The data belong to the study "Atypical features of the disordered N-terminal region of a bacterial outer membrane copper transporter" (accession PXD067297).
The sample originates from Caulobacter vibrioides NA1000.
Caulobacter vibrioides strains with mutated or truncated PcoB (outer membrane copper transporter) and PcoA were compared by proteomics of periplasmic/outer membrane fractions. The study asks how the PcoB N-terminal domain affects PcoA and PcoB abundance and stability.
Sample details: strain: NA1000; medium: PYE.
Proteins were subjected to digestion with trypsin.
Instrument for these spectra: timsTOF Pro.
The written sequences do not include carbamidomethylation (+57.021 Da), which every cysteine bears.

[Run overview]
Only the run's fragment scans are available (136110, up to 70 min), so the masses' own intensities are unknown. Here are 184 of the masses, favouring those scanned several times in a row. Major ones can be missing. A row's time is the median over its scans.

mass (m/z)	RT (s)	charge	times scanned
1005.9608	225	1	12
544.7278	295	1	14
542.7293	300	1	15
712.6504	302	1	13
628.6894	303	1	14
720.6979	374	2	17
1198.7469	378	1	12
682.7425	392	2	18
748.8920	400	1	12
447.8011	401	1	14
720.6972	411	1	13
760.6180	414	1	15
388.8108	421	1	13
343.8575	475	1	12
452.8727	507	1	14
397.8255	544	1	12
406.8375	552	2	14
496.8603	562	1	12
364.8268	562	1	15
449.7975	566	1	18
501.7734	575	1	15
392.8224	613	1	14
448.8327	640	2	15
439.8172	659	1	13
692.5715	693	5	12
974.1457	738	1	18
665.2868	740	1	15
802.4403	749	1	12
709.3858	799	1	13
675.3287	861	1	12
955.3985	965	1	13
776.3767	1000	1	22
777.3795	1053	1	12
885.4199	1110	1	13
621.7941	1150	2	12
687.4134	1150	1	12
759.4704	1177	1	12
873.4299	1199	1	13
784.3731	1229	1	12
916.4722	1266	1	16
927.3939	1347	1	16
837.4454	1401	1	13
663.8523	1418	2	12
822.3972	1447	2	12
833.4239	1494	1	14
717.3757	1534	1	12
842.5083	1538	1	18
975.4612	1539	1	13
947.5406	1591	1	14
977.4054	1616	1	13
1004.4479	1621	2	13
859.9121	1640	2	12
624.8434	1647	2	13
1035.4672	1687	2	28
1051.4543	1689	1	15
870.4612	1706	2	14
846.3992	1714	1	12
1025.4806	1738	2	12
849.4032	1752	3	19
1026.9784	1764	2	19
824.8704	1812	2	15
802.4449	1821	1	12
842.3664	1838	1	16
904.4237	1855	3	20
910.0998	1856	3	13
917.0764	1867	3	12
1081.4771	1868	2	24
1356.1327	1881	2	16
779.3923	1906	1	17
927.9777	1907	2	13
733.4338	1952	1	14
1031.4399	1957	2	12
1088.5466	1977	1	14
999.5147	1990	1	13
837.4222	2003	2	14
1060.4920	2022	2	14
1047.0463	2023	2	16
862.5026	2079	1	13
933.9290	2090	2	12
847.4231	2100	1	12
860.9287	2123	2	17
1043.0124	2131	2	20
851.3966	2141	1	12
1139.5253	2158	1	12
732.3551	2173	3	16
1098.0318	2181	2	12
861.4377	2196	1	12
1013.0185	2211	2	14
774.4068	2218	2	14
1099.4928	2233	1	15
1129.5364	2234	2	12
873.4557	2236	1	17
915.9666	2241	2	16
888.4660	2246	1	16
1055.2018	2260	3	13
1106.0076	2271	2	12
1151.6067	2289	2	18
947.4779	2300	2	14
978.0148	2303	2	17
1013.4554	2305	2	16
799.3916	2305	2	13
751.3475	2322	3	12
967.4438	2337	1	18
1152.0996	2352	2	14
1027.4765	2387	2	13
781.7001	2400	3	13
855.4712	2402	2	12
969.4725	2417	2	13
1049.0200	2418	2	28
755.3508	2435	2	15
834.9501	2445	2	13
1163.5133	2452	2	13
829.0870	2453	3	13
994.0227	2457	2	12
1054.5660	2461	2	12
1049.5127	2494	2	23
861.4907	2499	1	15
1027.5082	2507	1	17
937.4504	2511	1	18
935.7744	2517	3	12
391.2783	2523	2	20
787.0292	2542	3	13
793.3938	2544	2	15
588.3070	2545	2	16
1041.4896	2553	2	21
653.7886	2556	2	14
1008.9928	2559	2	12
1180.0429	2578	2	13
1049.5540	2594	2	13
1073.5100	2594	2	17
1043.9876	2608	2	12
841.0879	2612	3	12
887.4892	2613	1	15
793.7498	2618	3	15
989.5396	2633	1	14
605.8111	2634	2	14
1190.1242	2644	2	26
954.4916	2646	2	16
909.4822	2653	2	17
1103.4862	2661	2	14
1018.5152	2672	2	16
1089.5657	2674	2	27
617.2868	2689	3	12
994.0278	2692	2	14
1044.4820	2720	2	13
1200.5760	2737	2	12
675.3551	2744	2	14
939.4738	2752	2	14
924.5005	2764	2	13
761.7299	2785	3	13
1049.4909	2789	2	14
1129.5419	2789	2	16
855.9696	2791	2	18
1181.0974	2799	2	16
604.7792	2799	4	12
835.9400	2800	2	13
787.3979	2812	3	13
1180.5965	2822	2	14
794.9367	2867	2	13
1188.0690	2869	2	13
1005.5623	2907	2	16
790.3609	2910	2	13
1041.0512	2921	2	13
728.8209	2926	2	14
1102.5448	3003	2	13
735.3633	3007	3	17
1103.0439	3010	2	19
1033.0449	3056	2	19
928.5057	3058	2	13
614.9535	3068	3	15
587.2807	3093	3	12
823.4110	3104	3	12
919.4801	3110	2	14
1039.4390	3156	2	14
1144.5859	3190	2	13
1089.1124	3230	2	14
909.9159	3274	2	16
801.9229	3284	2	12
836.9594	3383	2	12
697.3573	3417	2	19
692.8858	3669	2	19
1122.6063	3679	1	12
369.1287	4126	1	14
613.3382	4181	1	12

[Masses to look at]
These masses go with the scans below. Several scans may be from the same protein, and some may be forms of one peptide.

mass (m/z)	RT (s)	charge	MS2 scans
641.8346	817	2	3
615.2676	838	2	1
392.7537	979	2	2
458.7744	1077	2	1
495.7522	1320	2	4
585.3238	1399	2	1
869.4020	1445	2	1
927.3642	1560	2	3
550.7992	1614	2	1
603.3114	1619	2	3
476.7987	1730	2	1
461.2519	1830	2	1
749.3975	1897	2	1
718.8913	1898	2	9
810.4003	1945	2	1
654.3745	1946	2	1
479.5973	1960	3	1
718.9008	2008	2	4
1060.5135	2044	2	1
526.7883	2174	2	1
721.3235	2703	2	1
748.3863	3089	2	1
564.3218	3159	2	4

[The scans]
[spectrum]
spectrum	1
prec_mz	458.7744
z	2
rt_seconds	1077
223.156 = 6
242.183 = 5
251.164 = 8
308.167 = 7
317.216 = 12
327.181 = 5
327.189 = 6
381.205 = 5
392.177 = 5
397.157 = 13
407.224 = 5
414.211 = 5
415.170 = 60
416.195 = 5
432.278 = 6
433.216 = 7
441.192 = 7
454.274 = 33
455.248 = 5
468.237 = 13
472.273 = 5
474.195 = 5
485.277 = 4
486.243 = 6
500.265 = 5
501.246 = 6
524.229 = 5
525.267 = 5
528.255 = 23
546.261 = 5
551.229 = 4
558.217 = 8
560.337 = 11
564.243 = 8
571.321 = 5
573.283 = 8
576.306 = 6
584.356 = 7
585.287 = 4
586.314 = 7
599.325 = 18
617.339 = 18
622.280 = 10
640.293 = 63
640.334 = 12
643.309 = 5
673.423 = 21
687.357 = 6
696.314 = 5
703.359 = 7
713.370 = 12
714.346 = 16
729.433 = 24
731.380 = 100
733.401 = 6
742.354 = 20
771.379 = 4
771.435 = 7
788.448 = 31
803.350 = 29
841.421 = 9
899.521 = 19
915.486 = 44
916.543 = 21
Matches:
* KDLQTALK (0.70)
* KGLADTALK (0.15)
More than one peptide fits the precursor and some of the fragments.
Fragment matches, assuming the first: 432.278 (y4), 560.337 (y5), 673.423 (y6), 788.448 (y7), 485.277 (b4), 586.314 (b5), 242.183 (y2-H2O), 468.237 (b4-NH3), 640.334 (b6-NH3), 916.543 (precursor)

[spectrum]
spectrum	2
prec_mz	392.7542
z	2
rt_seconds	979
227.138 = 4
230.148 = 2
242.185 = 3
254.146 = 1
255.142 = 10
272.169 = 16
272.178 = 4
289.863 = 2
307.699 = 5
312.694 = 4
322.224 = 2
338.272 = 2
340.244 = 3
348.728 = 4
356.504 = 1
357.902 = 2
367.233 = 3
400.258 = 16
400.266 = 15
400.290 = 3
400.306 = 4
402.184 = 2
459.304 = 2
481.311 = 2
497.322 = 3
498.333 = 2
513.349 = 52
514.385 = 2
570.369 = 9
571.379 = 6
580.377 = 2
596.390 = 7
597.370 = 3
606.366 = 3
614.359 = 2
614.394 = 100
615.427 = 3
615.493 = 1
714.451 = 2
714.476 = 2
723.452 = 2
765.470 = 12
Matches:
* AVTLKPR (0.80)
Fragment matches: 272.169 (y2), 400.266 (y3), 614.394 (y5), 307.699 (y5^2), 513.349 (b5), 255.142 (y2-NH3), 596.390 (y5-H2O), 597.370 (y5-NH3), 348.728 (y6-NH3^2), 254.146 (b3-H2O), 367.233 (b4-H2O), 242.185 (internal-LK)

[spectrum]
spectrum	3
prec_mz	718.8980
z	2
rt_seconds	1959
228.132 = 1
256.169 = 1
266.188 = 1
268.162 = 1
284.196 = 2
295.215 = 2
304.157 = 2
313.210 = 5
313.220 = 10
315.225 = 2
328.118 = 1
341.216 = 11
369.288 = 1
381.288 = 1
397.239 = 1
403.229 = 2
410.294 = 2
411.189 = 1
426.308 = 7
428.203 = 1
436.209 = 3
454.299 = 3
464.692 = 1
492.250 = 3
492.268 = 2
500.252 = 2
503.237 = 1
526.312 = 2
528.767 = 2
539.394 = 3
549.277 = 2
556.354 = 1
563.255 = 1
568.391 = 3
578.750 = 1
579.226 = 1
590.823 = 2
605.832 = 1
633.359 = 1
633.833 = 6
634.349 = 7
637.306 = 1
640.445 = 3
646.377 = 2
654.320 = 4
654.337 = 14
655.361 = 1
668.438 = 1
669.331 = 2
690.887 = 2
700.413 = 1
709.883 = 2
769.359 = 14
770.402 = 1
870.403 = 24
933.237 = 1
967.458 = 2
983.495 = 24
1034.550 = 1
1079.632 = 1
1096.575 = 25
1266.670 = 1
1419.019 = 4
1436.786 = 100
Matches:
* GIGILITDHNVRE (0.99)
Fragment matches: 304.157 (y2), 403.229 (y3), 654.337 (y5), 769.359 (y6), 870.403 (y7), 983.495 (y8), 492.250 (y8^2), 1096.575 (y9), 1266.670 (y11), 633.833 (y11^2), 228.132 (b3), 341.216 (b4), 454.299 (b5), 668.438 (b7), 1034.550 (b10), 500.252 (y4-NH3), 637.306 (y5-NH3), 313.220 (a4), 426.308 (a5), 709.883 (precursor-H2O^2), 1436.786 (precursor), 284.196 (internal-IGI)

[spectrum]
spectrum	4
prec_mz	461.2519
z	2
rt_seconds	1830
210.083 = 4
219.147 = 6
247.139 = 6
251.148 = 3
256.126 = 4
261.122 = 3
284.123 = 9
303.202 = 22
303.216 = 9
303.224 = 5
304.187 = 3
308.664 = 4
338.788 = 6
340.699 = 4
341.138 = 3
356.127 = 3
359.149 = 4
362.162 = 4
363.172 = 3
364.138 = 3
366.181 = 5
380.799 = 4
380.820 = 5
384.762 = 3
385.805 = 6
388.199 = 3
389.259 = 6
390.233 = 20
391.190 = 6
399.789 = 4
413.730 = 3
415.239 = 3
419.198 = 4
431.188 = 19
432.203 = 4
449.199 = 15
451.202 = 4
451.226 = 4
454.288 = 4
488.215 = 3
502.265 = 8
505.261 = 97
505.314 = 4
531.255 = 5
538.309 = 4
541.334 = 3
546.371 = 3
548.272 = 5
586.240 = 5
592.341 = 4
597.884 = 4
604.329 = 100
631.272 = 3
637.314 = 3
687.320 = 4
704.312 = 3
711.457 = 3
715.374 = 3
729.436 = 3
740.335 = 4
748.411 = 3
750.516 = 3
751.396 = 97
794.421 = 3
Matches:
* GLFVDSVGK (0.99)
Fragment matches: 303.202 (y3), 390.233 (y4), 505.261 (y5), 604.329 (y6), 751.396 (y7), 449.199 (internal-FVDS)

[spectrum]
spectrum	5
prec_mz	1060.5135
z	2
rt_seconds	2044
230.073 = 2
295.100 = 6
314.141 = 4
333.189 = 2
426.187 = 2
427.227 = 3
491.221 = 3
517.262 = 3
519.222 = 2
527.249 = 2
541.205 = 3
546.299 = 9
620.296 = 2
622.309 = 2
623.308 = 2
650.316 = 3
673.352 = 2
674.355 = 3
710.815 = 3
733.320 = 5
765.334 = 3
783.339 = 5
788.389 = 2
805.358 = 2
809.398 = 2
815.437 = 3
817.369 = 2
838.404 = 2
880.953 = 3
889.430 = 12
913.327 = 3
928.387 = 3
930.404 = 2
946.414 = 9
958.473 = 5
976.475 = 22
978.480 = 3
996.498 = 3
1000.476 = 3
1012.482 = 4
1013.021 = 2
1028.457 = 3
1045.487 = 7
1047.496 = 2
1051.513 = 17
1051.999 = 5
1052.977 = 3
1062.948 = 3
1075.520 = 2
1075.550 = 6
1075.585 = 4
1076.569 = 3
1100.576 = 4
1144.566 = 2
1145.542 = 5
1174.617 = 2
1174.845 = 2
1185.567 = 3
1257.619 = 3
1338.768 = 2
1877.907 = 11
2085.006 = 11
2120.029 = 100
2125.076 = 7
Matches: unknown

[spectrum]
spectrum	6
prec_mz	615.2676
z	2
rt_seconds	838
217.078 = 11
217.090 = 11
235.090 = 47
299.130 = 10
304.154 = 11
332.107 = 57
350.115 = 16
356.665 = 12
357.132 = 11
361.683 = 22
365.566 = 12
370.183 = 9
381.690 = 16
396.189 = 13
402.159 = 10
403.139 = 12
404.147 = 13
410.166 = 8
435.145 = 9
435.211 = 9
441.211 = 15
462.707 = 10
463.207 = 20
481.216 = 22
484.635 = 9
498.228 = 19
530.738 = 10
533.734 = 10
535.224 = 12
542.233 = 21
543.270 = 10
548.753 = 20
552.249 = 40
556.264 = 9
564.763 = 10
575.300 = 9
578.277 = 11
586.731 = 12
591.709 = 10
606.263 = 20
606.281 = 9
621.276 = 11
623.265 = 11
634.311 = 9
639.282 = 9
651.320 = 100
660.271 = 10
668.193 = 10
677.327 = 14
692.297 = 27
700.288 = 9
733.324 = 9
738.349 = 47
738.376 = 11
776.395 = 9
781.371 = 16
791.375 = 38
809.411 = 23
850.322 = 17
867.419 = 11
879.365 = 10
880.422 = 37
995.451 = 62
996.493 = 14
Matches:
* GAHSQAVSAADTD (0.99)
Fragment matches: 235.090 (y2), 350.115 (y3), 481.216 (b5), 552.249 (b6), 651.320 (b7), 738.349 (b8), 880.422 (b10), 995.451 (b11), 498.228 (b11^2), 548.753 (b12^2), 217.078 (y2-H2O), 332.107 (y3-H2O), 403.139 (y4-H2O), 660.271 (y7-H2O), 542.233 (y11-H2O^2), 463.207 (b5-H2O), 535.224 (b6-NH3), 791.375 (b9-H2O), 396.189 (b9-H2O^2), 606.263 (precursor-H2O^2)

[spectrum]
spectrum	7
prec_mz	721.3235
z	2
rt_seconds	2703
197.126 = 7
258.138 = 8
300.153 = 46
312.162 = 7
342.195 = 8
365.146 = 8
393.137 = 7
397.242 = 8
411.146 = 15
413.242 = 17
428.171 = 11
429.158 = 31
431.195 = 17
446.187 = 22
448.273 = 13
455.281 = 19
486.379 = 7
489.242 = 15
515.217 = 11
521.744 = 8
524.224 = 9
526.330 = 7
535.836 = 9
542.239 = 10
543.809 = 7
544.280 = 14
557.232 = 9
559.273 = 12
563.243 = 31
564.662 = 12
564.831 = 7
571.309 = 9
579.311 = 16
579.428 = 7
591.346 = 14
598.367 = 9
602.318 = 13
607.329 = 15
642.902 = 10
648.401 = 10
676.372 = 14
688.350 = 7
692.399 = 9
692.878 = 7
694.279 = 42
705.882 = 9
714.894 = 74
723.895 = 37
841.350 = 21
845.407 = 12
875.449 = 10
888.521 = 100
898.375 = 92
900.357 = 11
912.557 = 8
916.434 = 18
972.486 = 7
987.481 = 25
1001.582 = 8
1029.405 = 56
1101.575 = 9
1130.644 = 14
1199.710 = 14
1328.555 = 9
Matches:
* IDALMGFMGSEDR (0.99)
Fragment matches: 563.243 (y5), 694.279 (y6), 841.350 (y7), 898.375 (y8), 1029.405 (y9), 515.217 (y9^2), 1328.555 (y12), 300.153 (b3), 413.242 (b4), 544.280 (b5), 431.195 (internal-DALM)

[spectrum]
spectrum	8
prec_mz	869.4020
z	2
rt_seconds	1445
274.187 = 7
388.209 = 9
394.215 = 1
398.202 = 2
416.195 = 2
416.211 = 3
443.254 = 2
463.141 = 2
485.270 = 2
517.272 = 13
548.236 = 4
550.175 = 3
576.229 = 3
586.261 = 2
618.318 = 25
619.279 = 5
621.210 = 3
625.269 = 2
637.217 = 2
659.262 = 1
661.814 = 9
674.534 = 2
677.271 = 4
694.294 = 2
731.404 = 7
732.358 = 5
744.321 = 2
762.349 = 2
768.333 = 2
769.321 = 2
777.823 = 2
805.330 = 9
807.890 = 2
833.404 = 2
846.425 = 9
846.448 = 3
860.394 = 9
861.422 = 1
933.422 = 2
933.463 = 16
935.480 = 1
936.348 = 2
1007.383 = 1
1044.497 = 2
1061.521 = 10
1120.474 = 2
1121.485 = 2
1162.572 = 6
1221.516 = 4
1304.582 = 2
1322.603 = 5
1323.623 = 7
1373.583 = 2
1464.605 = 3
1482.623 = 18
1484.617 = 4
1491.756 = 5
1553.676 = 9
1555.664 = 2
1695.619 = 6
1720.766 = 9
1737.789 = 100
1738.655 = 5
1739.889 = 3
Matches:
* ALACCTQSDITGADVR (0.99)
Fragment matches: 274.187 (y2), 517.272 (y5), 618.318 (y6), 731.404 (y7), 846.425 (y8), 933.463 (y9), 1061.521 (y10), 1162.572 (y11), 1322.603 (y12), 661.814 (y12^2), 1482.623 (y13), 1553.676 (y14), 416.195 (b4), 576.229 (b5), 677.271 (b6), 805.330 (b7), 1007.383 (b9), 1120.474 (b10), 1221.516 (b11), 1464.605 (b14), 1044.497 (y10-NH3), 1304.582 (y12-H2O), 768.333 (y14-H2O^2), 659.262 (b6-H2O), 860.394 (precursor-H2O^2), 1737.789 (precursor), 550.175 (internal-CCTQ), 1121.485 (b10 13C)

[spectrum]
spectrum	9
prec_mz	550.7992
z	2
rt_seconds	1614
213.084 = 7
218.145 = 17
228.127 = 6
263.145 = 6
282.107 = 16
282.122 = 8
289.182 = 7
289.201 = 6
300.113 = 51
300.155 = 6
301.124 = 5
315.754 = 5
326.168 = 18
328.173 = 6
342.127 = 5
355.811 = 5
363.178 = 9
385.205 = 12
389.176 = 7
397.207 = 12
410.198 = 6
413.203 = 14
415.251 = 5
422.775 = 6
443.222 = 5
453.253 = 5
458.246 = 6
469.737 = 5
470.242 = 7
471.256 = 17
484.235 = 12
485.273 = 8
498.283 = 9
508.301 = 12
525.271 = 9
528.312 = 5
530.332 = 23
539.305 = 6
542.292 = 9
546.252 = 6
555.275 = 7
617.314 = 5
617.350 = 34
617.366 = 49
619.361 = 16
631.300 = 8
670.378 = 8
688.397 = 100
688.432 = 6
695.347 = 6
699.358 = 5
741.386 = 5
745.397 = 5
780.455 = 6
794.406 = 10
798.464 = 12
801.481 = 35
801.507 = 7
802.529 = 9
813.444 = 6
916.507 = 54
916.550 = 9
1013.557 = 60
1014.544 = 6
Matches:
* SPDIASAVAAAK (0.99)
Fragment matches: 289.182 (y3), 530.332 (y6), 617.366 (y7), 688.397 (y8), 801.481 (y9), 916.507 (y10), 1013.557 (y11), 300.113 (b3), 413.203 (b4), 484.235 (b5), 741.386 (b8), 670.378 (y8-H2O), 498.283 (y11-H2O^2), 282.107 (b3-H2O), 794.406 (b9-H2O), 385.205 (a4), 542.292 (precursor-NH3^2), 300.155 (internal-DIA), 326.168 (internal-PDI), 397.207 (internal-PDIA), 555.275 (internal-PDIASA)

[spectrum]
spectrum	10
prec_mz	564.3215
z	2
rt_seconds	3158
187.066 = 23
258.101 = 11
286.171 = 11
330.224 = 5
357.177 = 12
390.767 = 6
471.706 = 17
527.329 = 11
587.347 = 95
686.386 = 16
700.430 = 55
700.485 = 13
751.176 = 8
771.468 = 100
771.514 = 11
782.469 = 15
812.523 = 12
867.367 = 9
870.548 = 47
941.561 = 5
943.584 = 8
Matches:
* DAAVALADLLR (0.99)
Fragment matches: 587.347 (y5), 700.430 (y6), 771.468 (y7), 870.548 (y8), 941.561 (y9), 187.066 (b2), 357.177 (b4)

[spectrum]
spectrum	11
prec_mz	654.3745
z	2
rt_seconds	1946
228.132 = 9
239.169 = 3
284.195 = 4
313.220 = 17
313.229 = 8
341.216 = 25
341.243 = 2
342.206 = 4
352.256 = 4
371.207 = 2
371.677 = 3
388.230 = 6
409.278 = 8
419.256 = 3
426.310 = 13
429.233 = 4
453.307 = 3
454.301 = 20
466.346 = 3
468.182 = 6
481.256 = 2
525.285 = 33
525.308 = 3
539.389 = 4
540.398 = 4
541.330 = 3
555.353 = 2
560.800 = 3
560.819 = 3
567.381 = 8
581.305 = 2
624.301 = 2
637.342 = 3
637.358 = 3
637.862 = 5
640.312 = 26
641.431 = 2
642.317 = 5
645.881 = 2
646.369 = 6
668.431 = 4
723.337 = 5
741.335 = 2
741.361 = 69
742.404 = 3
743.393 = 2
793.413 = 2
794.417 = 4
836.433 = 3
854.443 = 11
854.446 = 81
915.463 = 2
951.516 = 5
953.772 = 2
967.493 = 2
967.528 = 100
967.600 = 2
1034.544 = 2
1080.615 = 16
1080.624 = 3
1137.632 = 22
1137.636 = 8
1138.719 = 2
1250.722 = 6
Relative to scan 3, the neutral mass is about 129.05 Da lighter. Recurring here: scan 3's b3, b4, b5, b7 and b10. Shifted by that mass: scan 3's y5 to 525.285 (y4 here), y6 to 640.312 (y5 here), y7 to 741.361 (y6 here), y8 to 854.446 (y7 here), y9 to 967.528 (y8 here).
Matches:
* GIGILITDHNVR (0.99)
Fragment matches: 388.230 (y3), 525.285 (y4), 640.312 (y5), 741.361 (y6), 854.446 (y7), 967.528 (y8), 1080.615 (y9), 1137.636 (y10), 1250.722 (y11), 228.132 (b3), 341.216 (b4), 454.301 (b5), 567.381 (b6), 668.431 (b7), 1034.544 (b10), 371.207 (y3-NH3), 836.433 (y7-H2O), 560.800 (y10-NH3^2), 313.220 (a4), 539.389 (a6), 284.195 (internal-IGI), 468.182 (internal-TDHN)

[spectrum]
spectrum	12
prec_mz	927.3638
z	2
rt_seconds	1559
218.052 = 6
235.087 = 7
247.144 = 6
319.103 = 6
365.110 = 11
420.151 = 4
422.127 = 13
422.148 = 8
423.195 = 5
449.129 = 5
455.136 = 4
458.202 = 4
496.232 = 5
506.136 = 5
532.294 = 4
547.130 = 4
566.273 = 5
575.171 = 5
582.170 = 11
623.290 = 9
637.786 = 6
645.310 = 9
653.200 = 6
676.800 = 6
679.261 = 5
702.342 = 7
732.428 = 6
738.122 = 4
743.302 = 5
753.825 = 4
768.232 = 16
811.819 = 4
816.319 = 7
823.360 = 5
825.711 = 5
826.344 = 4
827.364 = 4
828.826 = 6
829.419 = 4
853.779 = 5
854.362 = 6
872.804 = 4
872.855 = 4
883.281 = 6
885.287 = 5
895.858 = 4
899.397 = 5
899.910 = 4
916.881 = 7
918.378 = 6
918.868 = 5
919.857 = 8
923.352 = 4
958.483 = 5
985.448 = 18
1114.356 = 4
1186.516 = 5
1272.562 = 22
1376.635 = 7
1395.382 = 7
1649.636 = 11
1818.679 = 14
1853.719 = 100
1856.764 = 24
Matches:
* FVFHNPNETDACGCGE (0.99)
Fragment matches: 365.110 (y3), 422.127 (y4), 582.170 (y5), 653.200 (y6), 768.232 (y7), 247.144 (b2), 645.310 (b5), 985.448 (b8), 1272.562 (b11), 1649.636 (b14), 816.319 (b14-H2O^2), 1853.719 (precursor), 496.232 (internal-FHNP)

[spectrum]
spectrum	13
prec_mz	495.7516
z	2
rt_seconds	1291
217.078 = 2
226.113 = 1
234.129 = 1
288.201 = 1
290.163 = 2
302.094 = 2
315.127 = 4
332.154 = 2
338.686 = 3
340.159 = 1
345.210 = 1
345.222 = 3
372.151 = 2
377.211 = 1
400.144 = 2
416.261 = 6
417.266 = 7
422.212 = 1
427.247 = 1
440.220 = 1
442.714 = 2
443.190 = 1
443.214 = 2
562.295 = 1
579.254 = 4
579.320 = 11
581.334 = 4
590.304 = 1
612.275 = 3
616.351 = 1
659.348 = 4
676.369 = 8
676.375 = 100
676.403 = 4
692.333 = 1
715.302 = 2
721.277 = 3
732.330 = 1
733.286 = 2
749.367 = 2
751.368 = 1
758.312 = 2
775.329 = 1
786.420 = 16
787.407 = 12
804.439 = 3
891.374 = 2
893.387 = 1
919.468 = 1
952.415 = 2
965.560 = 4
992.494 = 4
Matches:
* ADQPYAGLR (0.99)
Fragment matches: 288.201 (y2), 345.222 (y3), 416.261 (y4), 579.320 (y5), 290.163 (y5^2), 676.375 (y6), 338.686 (y6^2), 804.439 (y7), 919.468 (y8), 315.127 (b3), 562.295 (y5-NH3), 659.348 (y6-NH3), 787.407 (y7-NH3)

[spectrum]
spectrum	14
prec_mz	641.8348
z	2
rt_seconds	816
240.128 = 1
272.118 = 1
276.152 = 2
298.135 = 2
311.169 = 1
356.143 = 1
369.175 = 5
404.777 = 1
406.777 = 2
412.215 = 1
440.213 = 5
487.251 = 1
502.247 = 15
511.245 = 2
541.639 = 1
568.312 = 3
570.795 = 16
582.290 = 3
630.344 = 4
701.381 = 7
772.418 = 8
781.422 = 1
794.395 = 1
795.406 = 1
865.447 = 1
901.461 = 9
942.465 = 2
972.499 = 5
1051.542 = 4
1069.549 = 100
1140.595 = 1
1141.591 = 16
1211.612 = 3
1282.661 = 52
Matches:
* AAAPAERGPTWR (0.99)
Fragment matches: 772.418 (y6), 901.461 (y7), 972.499 (y8), 1069.549 (y9), 1140.595 (y10), 570.795 (y10^2), 1211.612 (y11), 311.169 (b4), 511.245 (b6), 1051.542 (y9-H2O), 1282.661 (precursor), 369.175 (internal-APAE)

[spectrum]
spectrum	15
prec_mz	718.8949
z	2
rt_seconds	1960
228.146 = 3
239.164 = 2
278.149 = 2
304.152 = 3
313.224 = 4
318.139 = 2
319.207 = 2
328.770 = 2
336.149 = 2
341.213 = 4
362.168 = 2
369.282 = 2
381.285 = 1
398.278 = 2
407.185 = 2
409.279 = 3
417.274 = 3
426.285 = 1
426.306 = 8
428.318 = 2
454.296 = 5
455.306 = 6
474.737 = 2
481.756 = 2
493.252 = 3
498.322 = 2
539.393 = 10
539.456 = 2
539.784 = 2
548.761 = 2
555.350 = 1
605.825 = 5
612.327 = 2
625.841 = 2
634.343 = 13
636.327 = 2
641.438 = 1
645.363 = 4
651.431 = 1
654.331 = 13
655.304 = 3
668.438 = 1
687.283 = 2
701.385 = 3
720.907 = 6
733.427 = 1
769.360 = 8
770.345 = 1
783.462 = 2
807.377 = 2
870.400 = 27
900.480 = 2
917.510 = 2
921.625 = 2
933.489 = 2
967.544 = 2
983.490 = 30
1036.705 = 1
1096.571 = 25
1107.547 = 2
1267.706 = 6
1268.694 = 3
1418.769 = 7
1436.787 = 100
The same precursor as scan 3 and at about the same time. Recurring here: scan 3's b4, b5, b7, y5, y6, y7, y8 and y9.
Matches:
* GIGILITDHNVRE (0.99)
Fragment matches: 654.331 (y5), 769.360 (y6), 870.400 (y7), 983.490 (y8), 1096.571 (y9), 341.213 (b4), 454.296 (b5), 668.438 (b7), 783.462 (b8), 645.363 (b12^2), 636.327 (y5-H2O), 539.784 (y9-H2O^2), 313.224 (a4), 426.306 (a5), 1436.787 (precursor)

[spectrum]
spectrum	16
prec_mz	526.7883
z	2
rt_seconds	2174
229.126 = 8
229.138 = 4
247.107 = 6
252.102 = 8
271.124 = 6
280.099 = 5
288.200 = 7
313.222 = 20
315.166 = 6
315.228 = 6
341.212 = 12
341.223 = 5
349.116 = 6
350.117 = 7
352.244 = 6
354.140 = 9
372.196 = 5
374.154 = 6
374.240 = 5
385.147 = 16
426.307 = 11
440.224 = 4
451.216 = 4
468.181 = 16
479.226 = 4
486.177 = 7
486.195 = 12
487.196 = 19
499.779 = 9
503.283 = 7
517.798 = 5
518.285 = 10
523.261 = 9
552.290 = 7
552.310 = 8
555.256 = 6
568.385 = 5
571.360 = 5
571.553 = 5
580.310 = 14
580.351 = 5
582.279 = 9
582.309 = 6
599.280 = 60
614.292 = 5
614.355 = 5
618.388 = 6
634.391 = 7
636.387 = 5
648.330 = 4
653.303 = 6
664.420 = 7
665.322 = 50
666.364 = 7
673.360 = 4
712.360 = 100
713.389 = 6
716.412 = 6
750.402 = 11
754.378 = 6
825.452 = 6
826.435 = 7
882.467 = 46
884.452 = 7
Compared with scan 11, the neutral mass is about 255.17 Da lighter. The peaks in common include that scan's b4. Moved by the same mass: scan 11's y5 to 385.147 (y3 here), y6 to 486.195 (y4 here), y7 to 599.280 (y5 here), y8 to 712.360 (y6 here), y9 to 825.452 (y7 here).
Matches:
* GIGILITDHN (0.99)
Fragment matches: 385.147 (y3), 486.195 (y4), 599.280 (y5), 712.360 (y6), 825.452 (y7), 882.467 (y8), 341.223 (b4), 468.181 (y4-H2O), 313.222 (a4), 518.285 (precursor-NH3^2), 354.140 (internal-TDH)

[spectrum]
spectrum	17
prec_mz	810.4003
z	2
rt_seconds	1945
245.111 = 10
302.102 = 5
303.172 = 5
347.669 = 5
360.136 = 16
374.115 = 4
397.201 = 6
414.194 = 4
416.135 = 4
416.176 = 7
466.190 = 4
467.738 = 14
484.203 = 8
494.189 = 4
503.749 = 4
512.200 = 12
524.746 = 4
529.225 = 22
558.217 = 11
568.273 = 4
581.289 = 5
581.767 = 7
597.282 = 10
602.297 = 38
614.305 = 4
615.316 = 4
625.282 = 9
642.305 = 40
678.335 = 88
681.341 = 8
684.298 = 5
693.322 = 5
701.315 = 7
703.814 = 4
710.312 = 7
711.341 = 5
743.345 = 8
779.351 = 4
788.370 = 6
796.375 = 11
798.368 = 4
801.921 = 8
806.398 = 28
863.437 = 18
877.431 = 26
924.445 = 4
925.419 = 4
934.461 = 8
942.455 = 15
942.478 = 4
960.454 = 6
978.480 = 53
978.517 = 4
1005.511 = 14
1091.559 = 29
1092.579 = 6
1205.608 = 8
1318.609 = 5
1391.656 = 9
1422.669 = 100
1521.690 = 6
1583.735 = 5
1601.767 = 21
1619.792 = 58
Matches:
* LDGENITAQPMFQR (0.99)
Fragment matches: 303.172 (y2), 581.289 (y4), 678.335 (y5), 806.398 (y6), 877.431 (y7), 978.480 (y8), 1091.559 (y9), 1205.608 (y10), 1391.656 (y12), 529.225 (b5), 642.305 (b6), 743.345 (b7), 942.455 (b9), 960.454 (y8-H2O), 512.200 (b5-NH3), 625.282 (b6-NH3), 796.375 (b8-H2O), 924.445 (b9-H2O), 925.419 (b9-NH3), 414.194 (internal-GENI)

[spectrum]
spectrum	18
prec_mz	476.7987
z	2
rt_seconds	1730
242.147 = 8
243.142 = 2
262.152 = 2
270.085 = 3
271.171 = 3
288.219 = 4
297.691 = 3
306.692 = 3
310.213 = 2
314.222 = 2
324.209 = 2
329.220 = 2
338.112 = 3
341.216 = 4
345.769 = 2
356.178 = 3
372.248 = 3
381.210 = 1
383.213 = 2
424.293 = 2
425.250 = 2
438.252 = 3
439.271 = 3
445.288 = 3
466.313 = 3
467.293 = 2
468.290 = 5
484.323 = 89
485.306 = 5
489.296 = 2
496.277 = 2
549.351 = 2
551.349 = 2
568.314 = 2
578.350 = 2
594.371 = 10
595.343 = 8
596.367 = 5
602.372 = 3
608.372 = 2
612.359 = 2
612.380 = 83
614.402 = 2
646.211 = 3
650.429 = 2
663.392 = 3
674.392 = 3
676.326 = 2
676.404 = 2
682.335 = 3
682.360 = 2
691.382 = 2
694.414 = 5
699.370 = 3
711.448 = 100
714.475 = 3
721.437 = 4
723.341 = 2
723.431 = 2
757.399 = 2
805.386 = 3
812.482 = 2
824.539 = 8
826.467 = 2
Matches:
* GAIVQPVLR (0.99)
Fragment matches: 484.323 (y4), 612.380 (y5), 306.692 (y5^2), 711.448 (y6), 824.539 (y7), 242.147 (b3), 341.216 (b4), 466.313 (y4-H2O), 467.293 (y4-NH3), 694.414 (y6-NH3), 468.290 (precursor-NH3^2), 310.213 (internal-PVL)

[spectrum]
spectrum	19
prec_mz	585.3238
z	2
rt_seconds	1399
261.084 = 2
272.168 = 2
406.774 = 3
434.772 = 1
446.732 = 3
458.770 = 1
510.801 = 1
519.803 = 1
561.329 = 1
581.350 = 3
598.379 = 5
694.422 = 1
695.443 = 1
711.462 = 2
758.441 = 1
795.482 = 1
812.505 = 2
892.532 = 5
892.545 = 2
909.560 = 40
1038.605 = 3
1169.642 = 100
Matches:
* MEPTIAVRPR (0.99)
Fragment matches: 272.168 (y2), 598.379 (y5), 711.462 (y6), 812.505 (y7), 909.560 (y8), 1038.605 (y9), 519.803 (y9^2), 581.350 (y5-NH3), 694.422 (y6-NH3), 795.482 (y7-NH3), 892.532 (y8-NH3), 510.801 (y9-H2O^2), 1169.642 (precursor)

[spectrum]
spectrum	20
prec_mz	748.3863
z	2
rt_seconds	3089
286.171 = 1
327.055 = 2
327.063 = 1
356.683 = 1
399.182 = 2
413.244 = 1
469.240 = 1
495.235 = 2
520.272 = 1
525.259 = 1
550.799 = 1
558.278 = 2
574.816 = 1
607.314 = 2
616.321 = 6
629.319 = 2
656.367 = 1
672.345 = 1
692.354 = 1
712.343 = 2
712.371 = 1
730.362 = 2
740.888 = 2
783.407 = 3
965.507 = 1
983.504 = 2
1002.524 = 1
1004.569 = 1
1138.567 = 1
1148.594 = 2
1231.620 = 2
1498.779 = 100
Matches:
* ALTSNAATASIFTLD (0.90)
Fragment matches: 495.235 (y4), 286.171 (b3), 558.278 (b6), 629.319 (b7), 730.362 (b8), 469.240 (b5-H2O), 712.343 (b8-H2O), 983.504 (b11-H2O), 1231.620 (b13-H2O)

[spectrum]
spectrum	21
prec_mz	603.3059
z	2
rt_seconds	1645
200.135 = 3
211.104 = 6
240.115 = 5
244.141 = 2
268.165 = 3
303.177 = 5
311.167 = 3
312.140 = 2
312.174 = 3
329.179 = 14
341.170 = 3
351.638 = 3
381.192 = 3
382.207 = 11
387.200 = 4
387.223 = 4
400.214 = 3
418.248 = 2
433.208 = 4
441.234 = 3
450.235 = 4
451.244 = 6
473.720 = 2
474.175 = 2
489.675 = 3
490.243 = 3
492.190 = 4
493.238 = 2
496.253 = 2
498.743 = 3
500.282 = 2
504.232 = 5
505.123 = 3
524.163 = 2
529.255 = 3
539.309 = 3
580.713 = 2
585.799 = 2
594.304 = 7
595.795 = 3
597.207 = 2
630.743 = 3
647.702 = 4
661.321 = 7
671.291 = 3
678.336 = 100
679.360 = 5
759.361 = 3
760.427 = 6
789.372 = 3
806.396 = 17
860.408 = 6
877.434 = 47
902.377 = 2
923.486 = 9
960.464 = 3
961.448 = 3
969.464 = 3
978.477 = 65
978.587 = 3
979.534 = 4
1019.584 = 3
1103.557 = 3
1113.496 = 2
Against scan 17, this peptide measures about 414.19 Da lighter. Recurring here: that scan's y2, y5, y6, y7 and y8.
Matches:
* NITAQPMFQR (0.99)
Fragment matches: 303.177 (y2), 678.336 (y5), 806.396 (y6), 877.434 (y7), 978.477 (y8), 329.179 (b3), 400.214 (b4), 661.321 (y5-NH3), 789.372 (y6-NH3), 860.408 (y7-NH3), 960.464 (y8-H2O), 961.448 (y8-NH3), 211.104 (b2-NH3), 311.167 (b3-H2O), 382.207 (b4-H2O), 594.304 (precursor-H2O^2)

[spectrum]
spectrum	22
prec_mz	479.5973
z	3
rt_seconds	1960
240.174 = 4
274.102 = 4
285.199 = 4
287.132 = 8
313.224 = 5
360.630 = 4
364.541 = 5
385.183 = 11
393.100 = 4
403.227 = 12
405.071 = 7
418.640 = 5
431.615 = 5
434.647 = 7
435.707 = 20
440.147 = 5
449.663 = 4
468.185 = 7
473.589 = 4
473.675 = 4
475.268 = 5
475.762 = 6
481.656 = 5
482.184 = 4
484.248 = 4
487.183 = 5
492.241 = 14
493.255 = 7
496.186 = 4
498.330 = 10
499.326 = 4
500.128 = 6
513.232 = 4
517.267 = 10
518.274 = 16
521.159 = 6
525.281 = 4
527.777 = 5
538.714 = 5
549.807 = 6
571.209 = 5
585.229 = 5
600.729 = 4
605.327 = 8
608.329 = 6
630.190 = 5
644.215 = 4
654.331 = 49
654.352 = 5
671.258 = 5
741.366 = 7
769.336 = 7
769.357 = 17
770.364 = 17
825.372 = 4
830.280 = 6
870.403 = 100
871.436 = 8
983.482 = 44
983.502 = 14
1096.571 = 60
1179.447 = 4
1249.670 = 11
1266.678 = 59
Same neutral mass as scan 15, in a different charge state and at about the same time. Shared peaks include scan 15's y5, y6, y7, y8 and y9.
Matches:
* GIGILITDHNVRE (0.99)
Fragment matches: 403.227 (y3), 517.267 (y4), 654.331 (y5), 769.357 (y6), 385.183 (y6^2), 870.403 (y7), 435.707 (y7^2), 983.482 (y8), 492.241 (y8^2), 1096.571 (y9), 605.327 (y10^2), 1266.678 (y11), 287.132 (y2-NH3), 1249.670 (y11-NH3), 473.589 (precursor-H2O^3), 468.185 (internal-TDHN)

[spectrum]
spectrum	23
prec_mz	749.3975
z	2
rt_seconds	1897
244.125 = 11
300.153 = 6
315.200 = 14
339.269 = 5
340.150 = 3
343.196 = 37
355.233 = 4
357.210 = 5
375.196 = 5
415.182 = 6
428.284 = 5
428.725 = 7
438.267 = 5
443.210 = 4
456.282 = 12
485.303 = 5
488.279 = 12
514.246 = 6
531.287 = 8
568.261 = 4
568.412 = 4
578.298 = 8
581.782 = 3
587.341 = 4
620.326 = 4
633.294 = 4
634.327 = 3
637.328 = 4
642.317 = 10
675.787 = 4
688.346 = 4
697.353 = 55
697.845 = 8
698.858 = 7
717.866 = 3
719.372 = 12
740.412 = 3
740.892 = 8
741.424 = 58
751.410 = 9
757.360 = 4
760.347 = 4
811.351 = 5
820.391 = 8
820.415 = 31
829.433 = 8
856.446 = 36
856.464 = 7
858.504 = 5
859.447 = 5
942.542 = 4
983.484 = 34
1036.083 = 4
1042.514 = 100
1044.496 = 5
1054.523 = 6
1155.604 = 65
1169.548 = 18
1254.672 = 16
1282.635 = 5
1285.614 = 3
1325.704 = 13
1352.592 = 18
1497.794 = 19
Matches:
* TAAVLGEDPGVIAER (0.99)
Fragment matches: 375.196 (y3), 488.279 (y4), 587.341 (y5), 741.424 (y7), 856.446 (y8), 428.725 (y8^2), 1042.514 (y10), 1155.604 (y11), 578.298 (y11^2), 1254.672 (y12), 1325.704 (y13), 698.858 (y14^2), 244.125 (b3), 343.196 (b4), 456.282 (b5), 757.360 (b8), 438.267 (b5-H2O), 315.200 (a4), 428.284 (a5), 740.892 (precursor-NH3^2), 300.153 (internal-LGE), 355.233 (internal-AAVL), 415.182 (internal-LGED)

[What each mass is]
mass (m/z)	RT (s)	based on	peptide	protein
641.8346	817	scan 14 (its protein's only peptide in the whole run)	AAAPAERGPTWR	Conserved hypothetical membrane protein (A0A0H3CBS8) (rests on one peptide)
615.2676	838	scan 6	GAHSQAVSAADTD	qoxC
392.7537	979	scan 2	AVTLKPR (uncertain)	cleD, if the peptide is right
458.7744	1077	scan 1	KDLQTALK (uncertain)	Tetratricopeptide repeat family protein (A0A0H3C996), if the peptide is right
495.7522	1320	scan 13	ADQPYAGLR	HesB protein family (A0A0H3C942)
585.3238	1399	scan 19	MEPTIAVRPR	HesB protein family (A0A0H3C942)
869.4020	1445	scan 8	ALACCTQSDITGADVR	cleD
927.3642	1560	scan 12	FVFHNPNETDACGCGE	HesB protein family (A0A0H3C942)
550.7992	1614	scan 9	SPDIASAVAAAK	Type-4 uracil-DNA glycosylase (A0A0H3C7U1)
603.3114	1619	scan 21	NITAQPMFQR	Lipopolysaccharide export system ATP-binding protein LptB (A0A0H3CCX7)
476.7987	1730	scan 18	GAIVQPVLR	Tetratricopeptide repeat family protein (A0A0H3C996)
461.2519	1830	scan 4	GLFVDSVGK	Lipopolysaccharide export system ATP-binding protein LptB (A0A0H3CCX7)
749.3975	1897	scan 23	TAAVLGEDPGVIAER	Tetratricopeptide repeat family protein (A0A0H3C996)
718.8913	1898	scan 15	GIGILITDHNVRE	Lipopolysaccharide export system ATP-binding protein LptB (A0A0H3CCX7)
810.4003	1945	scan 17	LDGENITAQPMFQR	Lipopolysaccharide export system ATP-binding protein LptB (A0A0H3CCX7)
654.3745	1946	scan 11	GIGILITDHNVR	Lipopolysaccharide export system ATP-binding protein LptB (A0A0H3CCX7)
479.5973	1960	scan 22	GIGILITDHNVRE	Lipopolysaccharide export system ATP-binding protein LptB (A0A0H3CCX7)
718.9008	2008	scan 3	GIGILITDHNVRE	Lipopolysaccharide export system ATP-binding protein LptB (A0A0H3CCX7)
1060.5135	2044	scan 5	no label	-
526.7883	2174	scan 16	GIGILITDHN	Lipopolysaccharide export system ATP-binding protein LptB (A0A0H3CCX7)
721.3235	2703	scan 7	IDALMGFMGSEDR	cleD
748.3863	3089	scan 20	ALTSNAATASIFTLD	Tetratricopeptide repeat family protein (A0A0H3C996)
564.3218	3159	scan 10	DAAVALADLLR	Tetratricopeptide repeat family protein (A0A0H3C996)

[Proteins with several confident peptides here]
- Scans 3, 4, 11, 15, 16, 17, 21 and 22: 6 peptides of Lipopolysaccharide export system ATP-binding protein LptB (CCNA_03714, A0A0H3CCX7). These scans cover residues 10-18, 69-82 and 193-205 of its 252 residues.
- Scans 7 and 8: 2 peptides of Two-component receiver protein CleD (cleD, A0A0H3CCM2). These scans cover residues 231-246 and 253-265 of its 269 residues. Scan 2 may belong here too.
- Scans 10, 18, 20 and 23: 4 peptides of Tetratricopeptide repeat family protein (CCNA_01396, A0A0H3C996). These scans cover residues 69-83, 165-173, 205-219 and 377-387 of its 576 residues. Scan 1 may belong here too.
- Scans 12, 13 and 19: 3 peptides of HesB protein family (CCNA_01934, A0A0H3C942). These scans cover residues 4-13, 37-45 and 106-121 of its 133 residues.